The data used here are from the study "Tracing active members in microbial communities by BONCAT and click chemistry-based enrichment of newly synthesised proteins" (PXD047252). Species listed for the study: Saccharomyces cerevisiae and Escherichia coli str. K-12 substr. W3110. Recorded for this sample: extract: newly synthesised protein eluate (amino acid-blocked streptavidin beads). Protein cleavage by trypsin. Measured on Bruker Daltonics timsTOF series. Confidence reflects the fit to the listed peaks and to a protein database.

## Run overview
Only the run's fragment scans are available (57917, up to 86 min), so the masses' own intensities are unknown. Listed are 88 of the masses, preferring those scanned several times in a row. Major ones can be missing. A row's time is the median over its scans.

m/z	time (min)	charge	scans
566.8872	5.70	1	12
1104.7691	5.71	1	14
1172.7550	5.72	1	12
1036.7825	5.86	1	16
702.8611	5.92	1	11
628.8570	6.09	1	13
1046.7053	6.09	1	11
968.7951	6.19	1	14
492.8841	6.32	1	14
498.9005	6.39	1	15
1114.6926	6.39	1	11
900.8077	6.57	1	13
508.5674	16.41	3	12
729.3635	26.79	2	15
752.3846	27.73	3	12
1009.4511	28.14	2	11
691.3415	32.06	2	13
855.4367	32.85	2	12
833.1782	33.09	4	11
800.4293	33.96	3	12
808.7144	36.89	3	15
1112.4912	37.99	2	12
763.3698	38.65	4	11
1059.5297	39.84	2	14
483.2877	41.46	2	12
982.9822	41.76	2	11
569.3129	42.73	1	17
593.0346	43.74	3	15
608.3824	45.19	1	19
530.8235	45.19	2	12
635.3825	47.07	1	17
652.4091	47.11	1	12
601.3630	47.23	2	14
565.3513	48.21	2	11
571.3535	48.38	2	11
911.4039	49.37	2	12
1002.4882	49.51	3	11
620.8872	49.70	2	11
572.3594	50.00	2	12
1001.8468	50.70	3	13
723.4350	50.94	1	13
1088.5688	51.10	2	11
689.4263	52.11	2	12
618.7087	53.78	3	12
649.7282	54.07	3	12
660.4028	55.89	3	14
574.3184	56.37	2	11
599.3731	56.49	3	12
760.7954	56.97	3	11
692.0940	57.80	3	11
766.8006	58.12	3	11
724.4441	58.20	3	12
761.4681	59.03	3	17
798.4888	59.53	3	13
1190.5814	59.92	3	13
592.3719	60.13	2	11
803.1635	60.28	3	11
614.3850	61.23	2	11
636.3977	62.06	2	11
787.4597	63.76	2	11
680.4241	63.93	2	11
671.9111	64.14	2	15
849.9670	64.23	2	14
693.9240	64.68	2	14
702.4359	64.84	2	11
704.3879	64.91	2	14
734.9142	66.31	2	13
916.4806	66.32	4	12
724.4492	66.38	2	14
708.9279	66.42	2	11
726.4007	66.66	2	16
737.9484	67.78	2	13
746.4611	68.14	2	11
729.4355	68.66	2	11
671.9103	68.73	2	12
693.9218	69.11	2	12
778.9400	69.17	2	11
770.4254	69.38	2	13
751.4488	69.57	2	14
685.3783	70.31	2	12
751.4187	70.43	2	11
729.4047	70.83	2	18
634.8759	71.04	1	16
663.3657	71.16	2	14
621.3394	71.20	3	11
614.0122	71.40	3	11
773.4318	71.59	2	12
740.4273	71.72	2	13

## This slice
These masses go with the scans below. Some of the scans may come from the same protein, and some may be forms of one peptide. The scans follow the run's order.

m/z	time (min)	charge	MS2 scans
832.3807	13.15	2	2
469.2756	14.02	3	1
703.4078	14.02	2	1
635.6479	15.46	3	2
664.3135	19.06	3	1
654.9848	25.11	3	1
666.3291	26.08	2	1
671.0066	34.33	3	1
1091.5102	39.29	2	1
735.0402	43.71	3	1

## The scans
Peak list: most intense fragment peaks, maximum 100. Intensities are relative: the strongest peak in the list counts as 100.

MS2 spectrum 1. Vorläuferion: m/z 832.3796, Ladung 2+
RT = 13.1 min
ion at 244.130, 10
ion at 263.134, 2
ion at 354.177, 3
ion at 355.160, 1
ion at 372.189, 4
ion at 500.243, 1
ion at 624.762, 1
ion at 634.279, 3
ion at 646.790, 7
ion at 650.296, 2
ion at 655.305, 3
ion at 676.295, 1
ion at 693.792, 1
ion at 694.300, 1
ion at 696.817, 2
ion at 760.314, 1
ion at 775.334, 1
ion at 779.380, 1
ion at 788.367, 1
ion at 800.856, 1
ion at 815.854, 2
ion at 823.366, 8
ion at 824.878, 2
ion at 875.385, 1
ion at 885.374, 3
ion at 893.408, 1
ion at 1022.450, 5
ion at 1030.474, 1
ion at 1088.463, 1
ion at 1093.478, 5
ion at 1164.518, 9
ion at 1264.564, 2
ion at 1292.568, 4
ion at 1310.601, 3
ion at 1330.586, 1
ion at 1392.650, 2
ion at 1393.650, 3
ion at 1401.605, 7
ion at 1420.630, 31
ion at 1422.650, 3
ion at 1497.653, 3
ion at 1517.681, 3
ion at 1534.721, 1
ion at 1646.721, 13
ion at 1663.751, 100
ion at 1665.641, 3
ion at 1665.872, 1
First choice: VYAGNEHNHAAQQPQ, confident
Annotation: 1663.751 = p; 1420.630 = b13; 244.130 = y2; 1164.518 = b11; 823.366 = p-H2O++; 646.790 = b12++; 1401.605 = y13; 1022.450 = b9; 1093.478 = b10; 1292.568 = b12; 372.189 = y3; 885.374 = b8; 354.177 = y3-H2O; 634.279 = b6; 1517.681 = b14; 263.134 = b2; 1330.586 = y12; 893.408 = y8; 779.380 = y7; 355.160 = y3-NH3; 1030.474 = y9; 500.243 = y4

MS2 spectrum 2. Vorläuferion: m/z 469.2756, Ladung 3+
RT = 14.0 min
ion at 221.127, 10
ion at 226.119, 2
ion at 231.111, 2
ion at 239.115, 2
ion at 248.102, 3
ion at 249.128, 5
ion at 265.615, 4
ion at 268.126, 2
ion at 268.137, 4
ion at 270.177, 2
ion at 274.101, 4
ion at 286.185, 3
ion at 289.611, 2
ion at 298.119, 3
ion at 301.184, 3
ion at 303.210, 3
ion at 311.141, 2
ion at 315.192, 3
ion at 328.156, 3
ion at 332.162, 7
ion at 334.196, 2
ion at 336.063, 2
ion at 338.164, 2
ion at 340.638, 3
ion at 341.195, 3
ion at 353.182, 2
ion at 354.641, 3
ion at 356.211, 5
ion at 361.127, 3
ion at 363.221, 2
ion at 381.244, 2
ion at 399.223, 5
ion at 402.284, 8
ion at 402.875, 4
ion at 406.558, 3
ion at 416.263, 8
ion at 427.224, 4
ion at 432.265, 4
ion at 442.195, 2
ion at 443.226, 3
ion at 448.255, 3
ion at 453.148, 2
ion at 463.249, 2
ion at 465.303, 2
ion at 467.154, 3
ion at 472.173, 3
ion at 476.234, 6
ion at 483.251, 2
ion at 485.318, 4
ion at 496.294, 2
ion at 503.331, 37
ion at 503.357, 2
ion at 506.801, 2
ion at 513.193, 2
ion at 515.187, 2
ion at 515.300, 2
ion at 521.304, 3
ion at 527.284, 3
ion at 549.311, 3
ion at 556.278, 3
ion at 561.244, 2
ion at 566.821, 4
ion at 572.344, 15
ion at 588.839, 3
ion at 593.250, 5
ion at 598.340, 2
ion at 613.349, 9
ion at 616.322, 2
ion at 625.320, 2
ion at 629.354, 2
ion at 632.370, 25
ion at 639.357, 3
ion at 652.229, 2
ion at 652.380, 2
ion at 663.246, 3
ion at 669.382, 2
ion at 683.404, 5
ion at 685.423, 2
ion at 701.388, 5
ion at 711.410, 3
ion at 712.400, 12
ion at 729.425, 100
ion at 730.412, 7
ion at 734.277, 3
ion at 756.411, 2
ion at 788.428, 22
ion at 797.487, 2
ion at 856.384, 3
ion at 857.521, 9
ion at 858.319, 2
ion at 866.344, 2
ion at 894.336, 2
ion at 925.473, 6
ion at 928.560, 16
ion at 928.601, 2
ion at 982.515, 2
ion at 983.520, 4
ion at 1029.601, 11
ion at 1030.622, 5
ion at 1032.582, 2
First choice: KTFTAKPETVKR, confident
Annotation: 729.425 = y6; 503.331 = y4; 632.370 = y5; 928.560 = y8; 712.400 = y6-NH3; 1029.601 = y9; 857.521 = y7; 402.284 = y3; 356.211 = y6-H2O++; 485.318 = y4-H2O; 286.185 = y2-NH3; 549.311 = b5; 711.410 = y6-H2O; 303.210 = y2; 588.839 = y10++; 448.255 = internal-FTAK; 639.357 = y11++; 521.304 = a5; 506.801 = y9-NH3++; 515.300 = y9++

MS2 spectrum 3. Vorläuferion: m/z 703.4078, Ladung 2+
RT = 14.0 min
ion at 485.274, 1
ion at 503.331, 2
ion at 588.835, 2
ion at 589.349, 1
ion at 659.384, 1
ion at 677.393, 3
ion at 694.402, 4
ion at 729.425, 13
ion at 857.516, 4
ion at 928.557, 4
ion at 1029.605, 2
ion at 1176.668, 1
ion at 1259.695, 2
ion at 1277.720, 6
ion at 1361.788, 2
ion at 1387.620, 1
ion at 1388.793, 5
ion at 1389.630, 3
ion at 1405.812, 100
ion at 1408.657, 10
Same neutral mass as scan 2, in a different charge state and at about the same time. The peaks in common include scan 2's y4, y6, y7, y8, y9 and y10++.
First choice: KTFTAKPETVKR, confident
Annotation: 1405.812 = p; 729.425 = y6; 1277.720 = y11; 928.557 = y8; 857.516 = y7; 694.402 = p-H2O++; 677.393 = b6; 588.835 = y10++; 503.331 = y4; 1259.695 = y11-H2O; 1029.605 = y9; 1176.668 = y10; 659.384 = b6-H2O

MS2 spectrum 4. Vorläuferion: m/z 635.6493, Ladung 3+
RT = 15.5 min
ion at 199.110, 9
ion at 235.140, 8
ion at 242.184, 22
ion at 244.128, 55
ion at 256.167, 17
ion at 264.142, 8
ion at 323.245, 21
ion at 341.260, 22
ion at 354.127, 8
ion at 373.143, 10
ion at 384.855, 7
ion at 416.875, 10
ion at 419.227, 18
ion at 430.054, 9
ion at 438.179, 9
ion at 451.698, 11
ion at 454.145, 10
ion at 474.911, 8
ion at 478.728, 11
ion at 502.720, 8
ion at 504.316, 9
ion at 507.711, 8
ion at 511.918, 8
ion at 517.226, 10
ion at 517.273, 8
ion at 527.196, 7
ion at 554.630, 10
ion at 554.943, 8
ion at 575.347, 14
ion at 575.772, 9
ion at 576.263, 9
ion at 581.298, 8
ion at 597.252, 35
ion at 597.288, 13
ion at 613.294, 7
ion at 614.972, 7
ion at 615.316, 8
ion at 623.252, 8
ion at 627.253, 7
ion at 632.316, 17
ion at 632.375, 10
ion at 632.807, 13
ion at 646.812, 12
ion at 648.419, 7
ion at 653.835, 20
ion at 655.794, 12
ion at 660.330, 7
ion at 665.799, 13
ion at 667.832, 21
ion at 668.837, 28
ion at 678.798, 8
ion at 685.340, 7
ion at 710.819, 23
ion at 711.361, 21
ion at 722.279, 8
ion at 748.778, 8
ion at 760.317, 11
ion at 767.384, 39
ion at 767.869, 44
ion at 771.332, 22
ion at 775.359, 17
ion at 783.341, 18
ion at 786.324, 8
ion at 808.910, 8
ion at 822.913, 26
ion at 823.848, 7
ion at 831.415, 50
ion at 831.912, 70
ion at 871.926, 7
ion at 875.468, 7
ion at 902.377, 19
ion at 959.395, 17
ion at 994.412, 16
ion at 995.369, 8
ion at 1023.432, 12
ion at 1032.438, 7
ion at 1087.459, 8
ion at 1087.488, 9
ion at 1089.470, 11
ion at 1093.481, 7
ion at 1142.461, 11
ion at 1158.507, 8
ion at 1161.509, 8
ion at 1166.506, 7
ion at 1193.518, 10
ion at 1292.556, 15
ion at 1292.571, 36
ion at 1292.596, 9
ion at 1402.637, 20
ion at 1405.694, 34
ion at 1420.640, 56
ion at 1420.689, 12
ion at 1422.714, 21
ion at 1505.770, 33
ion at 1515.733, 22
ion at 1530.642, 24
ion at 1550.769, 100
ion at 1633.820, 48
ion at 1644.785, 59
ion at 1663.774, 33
Relative to scan 1, this peptide measures about 241.18 Da heavier. The peaks in common include that scan's y2. Moved by the same mass, divided by the ion's charge: scan 1's b2 to 504.316 (b4 here), b6 to 875.468 (b8 here), b11 to 1405.694 (b13 here), b12++ to 767.384 (b14++ here).
First choice: LKVYAGNEHNHAAQQPQ, confident
Annotation: 831.912 = b15++ M+1; 1644.785 = b15-NH3; 244.128 = y2; 831.415 = b15++; 767.384 = b14++; 1405.694 = b13; 1663.774 = y15; 822.913 = b15-NH3++; 242.184 = b2; 341.260 = b3; 1515.733 = b14-H2O; 323.245 = b3-H2O; 667.832 = b12++; 632.316 = b11++; 575.347 = b5; 665.799 = y12++; 632.375 = b6; 504.316 = b4; 875.468 = b8

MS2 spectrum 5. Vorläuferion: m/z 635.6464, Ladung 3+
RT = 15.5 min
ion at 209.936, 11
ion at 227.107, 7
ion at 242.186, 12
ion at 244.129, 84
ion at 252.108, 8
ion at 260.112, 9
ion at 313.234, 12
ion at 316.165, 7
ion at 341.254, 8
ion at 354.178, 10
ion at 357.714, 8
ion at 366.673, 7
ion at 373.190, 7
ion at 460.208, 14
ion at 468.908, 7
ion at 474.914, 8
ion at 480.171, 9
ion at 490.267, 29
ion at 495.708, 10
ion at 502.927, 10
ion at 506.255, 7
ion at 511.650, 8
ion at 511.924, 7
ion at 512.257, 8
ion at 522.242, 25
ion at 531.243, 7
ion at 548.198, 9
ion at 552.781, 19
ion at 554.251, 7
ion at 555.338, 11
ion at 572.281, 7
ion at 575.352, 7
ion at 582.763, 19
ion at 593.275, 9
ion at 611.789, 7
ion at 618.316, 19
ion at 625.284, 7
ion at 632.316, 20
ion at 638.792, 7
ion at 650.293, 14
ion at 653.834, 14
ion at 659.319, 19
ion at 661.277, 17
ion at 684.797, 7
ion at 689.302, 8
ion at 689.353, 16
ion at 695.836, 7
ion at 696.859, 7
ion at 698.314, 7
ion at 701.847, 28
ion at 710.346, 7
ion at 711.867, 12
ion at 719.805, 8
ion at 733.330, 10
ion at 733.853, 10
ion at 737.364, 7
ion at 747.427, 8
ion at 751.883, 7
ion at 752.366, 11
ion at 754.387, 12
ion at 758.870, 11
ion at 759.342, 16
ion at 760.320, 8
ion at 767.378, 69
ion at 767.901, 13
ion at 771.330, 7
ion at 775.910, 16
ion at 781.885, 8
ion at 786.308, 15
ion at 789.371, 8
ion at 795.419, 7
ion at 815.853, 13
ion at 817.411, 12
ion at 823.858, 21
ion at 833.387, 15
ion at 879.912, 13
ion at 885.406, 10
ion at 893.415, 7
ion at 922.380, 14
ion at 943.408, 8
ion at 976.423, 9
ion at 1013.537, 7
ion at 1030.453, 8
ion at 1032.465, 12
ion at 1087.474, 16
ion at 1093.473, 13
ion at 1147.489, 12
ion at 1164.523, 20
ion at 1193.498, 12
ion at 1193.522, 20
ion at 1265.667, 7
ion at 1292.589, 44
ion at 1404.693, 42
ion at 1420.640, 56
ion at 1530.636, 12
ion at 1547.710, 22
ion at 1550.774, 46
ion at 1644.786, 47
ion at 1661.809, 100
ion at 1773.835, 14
The same precursor as scan 4 and at about the same time. Shared peaks include that scan's b2, b3, b5, b11++, b14++ and y2.
First choice: LKVYAGNEHNHAAQQPQ, tentative
Annotation: 1661.809 = b15; 244.129 = y2; 767.378 = b14++; 1644.786 = b15-NH3; 823.858 = y15-NH3++; 632.316 = b11++; 659.319 = b12-NH3++; 460.208 = internal-HNHA; 1773.835 = y16-H2O; 242.186 = b2; 758.870 = b14-NH3++; 354.178 = y3-H2O; 341.254 = b3; 625.284 = y6-NH3; 893.415 = y8; 227.107 = y2-NH3; 554.251 = y5-NH3; 575.352 = b5

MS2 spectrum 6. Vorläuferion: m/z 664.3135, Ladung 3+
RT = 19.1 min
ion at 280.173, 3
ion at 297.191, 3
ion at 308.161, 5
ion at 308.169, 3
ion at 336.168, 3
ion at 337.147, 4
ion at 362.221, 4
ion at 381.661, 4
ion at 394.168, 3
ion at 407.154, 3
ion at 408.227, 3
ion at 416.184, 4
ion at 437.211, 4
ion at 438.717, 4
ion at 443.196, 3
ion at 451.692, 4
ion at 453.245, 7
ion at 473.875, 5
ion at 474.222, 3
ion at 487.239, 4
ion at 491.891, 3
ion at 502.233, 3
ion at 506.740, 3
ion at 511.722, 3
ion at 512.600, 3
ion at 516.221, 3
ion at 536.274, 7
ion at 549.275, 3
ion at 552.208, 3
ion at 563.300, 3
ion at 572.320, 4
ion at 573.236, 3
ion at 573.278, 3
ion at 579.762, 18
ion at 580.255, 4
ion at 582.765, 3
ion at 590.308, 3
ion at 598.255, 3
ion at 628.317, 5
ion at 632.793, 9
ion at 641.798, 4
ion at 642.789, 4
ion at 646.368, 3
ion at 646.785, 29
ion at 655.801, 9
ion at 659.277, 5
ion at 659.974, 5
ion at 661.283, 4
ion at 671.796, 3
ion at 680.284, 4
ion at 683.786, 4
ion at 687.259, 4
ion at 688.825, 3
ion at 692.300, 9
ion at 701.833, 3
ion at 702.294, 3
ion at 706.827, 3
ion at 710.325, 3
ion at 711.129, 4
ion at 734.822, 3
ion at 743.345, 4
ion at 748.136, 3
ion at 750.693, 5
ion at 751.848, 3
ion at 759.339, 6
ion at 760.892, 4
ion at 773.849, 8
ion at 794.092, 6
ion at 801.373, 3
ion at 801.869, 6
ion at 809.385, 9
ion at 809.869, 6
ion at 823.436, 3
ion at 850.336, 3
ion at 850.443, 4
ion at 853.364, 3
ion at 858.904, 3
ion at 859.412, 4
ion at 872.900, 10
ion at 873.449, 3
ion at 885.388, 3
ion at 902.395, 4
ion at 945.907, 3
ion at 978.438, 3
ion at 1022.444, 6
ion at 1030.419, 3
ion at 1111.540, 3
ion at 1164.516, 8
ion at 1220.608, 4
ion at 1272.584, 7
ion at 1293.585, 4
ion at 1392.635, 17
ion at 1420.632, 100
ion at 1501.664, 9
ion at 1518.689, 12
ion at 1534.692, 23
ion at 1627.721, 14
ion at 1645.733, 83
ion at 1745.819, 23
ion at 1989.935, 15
Against scan 1, this peptide measures about 327.17 Da heavier. The peaks in common include that scan's b8, b9, b11, b12++ and b13. Shifted by that mass: that scan's y8 to 1220.608 (y11 here).
First choice: VYAGNEHNHAAQQPQVLD, confident
Annotation: 1420.632 = b13; 1645.733 = b15; 646.785 = b12++; 1392.635 = a13; 1627.721 = b15-H2O; 872.900 = b16++; 1164.516 = b11; 453.245 = internal-QPQV; 759.339 = b14++; 1022.444 = b9; 1220.608 = y11; 487.239 = b5-H2O; 511.722 = b9++; 443.196 = b8++; 885.388 = b8; 582.765 = b11++

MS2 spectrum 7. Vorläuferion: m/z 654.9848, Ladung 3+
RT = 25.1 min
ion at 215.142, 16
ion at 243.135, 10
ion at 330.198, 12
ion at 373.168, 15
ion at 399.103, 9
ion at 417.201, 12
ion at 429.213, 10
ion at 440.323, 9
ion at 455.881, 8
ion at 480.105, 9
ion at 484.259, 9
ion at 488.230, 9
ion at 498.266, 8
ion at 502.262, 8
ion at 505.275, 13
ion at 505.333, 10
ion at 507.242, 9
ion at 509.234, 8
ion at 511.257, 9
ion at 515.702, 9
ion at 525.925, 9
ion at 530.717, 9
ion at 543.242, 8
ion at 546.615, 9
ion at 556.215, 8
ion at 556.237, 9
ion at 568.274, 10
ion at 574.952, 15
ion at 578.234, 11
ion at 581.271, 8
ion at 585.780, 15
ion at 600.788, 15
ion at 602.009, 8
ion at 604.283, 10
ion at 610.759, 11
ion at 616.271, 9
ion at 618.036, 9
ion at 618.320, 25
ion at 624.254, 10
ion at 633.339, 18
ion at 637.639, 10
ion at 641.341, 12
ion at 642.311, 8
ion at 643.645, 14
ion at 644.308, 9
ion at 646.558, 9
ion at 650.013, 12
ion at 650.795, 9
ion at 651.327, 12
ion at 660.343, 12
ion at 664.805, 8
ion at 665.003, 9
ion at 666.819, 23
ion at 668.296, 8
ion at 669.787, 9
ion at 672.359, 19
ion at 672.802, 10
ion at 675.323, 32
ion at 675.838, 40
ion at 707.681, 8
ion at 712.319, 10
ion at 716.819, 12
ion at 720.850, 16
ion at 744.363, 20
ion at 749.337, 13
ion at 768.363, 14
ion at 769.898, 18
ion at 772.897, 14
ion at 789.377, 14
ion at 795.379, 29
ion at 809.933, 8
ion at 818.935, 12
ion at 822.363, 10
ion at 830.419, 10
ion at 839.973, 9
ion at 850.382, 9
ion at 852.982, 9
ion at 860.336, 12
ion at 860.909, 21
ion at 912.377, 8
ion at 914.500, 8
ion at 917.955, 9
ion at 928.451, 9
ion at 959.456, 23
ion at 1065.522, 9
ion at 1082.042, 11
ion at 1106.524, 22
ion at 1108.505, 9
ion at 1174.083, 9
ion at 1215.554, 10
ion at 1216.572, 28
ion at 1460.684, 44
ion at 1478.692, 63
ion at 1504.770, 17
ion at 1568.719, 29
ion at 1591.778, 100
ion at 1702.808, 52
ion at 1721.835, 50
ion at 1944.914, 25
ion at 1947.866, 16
First choice: EIELEDKVENMGAQMVK, tentative
Annotation: 1591.778 = y14; 1478.692 = y13; 1702.808 = y15-H2O; 1460.684 = y13-H2O; 675.323 = y12++; 1568.719 = b14-H2O; 666.819 = y12-NH3++; 1106.524 = y10; 860.909 = y15++; 633.339 = y6; 720.850 = b13-H2O++; 215.142 = a2; 373.168 = internal-EDK; 505.275 = y4; 429.213 = b7++; 243.135 = b2; 850.382 = b15-H2O++

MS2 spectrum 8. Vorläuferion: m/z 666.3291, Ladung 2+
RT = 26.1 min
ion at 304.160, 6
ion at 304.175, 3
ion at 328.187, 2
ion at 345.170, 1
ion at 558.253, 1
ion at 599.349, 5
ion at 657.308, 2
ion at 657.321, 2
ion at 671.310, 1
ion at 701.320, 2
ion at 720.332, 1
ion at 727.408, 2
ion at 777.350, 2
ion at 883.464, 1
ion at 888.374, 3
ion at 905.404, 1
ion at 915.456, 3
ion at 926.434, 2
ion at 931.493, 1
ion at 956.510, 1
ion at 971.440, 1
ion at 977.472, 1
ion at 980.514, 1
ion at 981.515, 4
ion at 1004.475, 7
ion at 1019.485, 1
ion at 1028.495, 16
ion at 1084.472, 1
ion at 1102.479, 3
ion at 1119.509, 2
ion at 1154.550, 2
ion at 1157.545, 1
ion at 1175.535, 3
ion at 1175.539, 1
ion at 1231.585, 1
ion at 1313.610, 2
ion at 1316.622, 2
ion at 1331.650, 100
First choice: VIDVSENRDER, confident
Annotation: 1331.650 = p; 1028.495 = b9; 1004.475 = y8; 304.160 = y2; 1102.479 = y9-NH3; 888.374 = y7-NH3; 328.187 = b3; 657.321 = p-H2O++; 1119.509 = y9; 905.404 = y7; 1157.545 = b10; 345.170 = y5++

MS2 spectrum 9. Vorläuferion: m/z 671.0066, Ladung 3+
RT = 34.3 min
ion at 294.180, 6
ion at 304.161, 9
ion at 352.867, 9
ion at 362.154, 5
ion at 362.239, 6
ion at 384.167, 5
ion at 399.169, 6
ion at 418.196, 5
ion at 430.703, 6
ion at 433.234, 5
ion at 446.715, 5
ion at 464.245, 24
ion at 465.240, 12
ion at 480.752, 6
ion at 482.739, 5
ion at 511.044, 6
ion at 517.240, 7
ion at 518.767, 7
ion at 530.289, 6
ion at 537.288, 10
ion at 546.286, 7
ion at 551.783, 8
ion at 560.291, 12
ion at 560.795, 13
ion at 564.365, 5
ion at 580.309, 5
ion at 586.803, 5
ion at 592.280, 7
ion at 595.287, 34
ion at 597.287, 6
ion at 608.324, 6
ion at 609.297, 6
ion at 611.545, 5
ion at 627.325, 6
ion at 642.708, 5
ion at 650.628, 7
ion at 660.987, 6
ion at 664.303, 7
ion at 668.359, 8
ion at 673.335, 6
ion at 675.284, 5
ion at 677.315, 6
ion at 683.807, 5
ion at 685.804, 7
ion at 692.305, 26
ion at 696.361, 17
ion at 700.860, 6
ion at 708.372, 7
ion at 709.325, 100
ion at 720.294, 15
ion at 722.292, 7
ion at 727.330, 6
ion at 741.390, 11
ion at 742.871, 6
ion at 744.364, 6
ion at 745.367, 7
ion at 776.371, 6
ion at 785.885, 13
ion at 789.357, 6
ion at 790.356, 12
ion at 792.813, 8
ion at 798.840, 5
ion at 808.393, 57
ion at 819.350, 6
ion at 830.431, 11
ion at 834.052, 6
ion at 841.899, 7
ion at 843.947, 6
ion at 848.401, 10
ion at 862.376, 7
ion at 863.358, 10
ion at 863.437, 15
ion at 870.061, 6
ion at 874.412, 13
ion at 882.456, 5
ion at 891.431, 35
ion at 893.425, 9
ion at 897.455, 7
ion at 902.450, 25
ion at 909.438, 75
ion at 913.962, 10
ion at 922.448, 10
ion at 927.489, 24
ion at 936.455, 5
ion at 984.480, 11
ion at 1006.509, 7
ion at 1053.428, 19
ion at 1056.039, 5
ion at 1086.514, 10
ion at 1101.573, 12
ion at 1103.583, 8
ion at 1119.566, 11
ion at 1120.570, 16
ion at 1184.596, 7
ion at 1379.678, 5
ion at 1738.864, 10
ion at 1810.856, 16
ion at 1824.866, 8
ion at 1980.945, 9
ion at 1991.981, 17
First choice: unknown
A peptide near this m/z would explain some peaks: AKPGQDFFPLTVNYQER (3+), giving 304.161 = y2; 595.287 = y4; 709.325 = y5; 744.364 = b7; 808.393 = y6; 891.431 = b8; 909.438 = y7; 1101.573 = b10

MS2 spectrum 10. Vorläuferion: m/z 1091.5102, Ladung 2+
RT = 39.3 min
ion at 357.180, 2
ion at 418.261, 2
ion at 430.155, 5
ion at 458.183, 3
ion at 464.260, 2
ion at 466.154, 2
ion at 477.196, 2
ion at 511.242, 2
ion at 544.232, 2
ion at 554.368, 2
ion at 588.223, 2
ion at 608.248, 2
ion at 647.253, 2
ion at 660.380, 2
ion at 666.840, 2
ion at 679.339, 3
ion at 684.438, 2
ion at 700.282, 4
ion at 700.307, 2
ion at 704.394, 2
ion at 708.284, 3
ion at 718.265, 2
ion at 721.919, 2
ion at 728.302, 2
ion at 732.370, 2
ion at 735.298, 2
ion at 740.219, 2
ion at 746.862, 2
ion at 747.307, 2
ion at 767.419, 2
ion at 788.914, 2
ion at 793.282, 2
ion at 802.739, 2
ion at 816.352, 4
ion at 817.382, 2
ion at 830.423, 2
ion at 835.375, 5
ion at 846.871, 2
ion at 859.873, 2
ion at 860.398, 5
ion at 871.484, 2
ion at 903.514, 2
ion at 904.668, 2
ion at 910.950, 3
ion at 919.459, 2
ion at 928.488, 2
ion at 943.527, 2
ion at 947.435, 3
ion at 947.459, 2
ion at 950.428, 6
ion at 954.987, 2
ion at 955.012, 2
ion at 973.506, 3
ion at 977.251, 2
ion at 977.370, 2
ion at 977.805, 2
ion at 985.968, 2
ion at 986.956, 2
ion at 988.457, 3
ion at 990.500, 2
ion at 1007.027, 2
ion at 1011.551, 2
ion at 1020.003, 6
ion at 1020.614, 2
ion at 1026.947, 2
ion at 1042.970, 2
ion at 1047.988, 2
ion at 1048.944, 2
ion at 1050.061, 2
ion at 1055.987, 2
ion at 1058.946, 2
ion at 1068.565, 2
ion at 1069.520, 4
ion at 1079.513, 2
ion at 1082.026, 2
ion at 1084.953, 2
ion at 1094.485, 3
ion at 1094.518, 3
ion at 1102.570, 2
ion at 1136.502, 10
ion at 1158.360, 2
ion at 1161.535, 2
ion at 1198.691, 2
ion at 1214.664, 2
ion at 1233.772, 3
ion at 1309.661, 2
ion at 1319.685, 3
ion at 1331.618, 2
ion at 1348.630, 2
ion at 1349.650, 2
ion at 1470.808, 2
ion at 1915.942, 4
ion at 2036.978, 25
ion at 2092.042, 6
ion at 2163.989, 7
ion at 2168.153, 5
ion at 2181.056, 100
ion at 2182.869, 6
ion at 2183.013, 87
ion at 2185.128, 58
First choice: AQDDASFVLVDASC(cam)SAEAVAR, fairly confident
Annotation: 1136.502 = y11; 950.428 = y9; 430.155 = b4; 816.352 = b8-H2O; 588.223 = b6; 1055.987 = y20++; 1348.630 = y13; 718.265 = b7-NH3; 1161.535 = b11; 947.459 = b9; 735.298 = b7; 511.242 = y10++; 1331.618 = y13-NH3

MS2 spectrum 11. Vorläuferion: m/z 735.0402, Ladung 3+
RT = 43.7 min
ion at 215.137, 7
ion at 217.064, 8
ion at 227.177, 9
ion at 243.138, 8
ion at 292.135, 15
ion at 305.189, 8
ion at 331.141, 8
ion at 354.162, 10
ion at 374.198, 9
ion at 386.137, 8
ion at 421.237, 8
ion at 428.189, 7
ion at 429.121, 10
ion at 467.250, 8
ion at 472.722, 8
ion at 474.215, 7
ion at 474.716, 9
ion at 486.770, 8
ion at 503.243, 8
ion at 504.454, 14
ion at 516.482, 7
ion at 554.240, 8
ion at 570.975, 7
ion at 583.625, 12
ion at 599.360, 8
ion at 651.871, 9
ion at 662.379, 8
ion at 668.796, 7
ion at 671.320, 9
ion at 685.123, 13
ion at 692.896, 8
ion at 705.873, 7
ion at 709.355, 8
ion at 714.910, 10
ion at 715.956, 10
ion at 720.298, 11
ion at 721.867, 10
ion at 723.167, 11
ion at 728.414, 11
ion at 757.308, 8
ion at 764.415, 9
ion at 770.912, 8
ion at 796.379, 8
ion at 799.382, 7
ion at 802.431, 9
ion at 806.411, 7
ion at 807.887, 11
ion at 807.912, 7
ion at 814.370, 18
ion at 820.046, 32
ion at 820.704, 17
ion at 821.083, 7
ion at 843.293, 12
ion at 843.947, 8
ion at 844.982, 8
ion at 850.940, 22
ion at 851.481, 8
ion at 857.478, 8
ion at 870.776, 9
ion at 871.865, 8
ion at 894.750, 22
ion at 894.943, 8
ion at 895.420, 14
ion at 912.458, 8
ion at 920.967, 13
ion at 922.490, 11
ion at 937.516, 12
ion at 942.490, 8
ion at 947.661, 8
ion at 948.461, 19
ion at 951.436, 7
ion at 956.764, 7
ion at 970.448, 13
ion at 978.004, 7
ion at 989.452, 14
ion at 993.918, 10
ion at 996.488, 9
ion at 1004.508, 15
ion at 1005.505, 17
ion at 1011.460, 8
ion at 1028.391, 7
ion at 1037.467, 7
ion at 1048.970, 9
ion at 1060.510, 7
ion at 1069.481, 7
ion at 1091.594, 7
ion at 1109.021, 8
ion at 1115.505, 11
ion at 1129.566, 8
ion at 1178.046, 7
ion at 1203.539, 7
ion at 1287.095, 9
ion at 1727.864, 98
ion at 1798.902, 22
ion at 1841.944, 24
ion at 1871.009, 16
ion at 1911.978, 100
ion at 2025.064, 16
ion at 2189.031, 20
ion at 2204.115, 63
First choice: ALDRDGKPFELEADGLLAIC(cam), leaning
Annotation: 1911.978 = b18; 1727.864 = b16; 2025.064 = b19; 292.135 = y2; 1004.508 = b19-NH3++; 920.967 = b17++; 807.887 = b15++; 721.867 = b13++; 1129.566 = b10; 912.458 = b17-NH3++; 807.912 = y15-H2O++; 799.382 = b15-NH3++

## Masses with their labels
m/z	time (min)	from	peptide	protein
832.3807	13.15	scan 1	VYAGNEHNHAAQQPQ	rplM
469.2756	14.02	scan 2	KTFTAKPETVKR	rplM
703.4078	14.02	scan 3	KTFTAKPETVKR	rplM
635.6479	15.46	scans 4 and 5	LKVYAGNEHNHAAQQPQ	rplM
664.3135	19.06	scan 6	VYAGNEHNHAAQQPQVLD	rplM
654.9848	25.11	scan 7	EIELEDKVENMGAQMVK (only a guess)	-
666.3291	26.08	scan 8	VIDVSENRDER	def
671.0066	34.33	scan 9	unlabelled	-
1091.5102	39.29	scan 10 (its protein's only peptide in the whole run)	AQDDASFVLVDASC(cam)SAEAVAR	yahJ (rests on one peptide)
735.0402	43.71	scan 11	ALDRDGKPFELEADGLLAIC(cam) (uncertain)	def, if the peptide is right

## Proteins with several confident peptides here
- Scans 1, 2, 3, 4 and 6: 4 peptides of Large ribosomal subunit protein uL13 (rplM, P0AA12). These scans cover residues 2-13 and 122-141 of its 142 residues. Scan 5 may belong here too.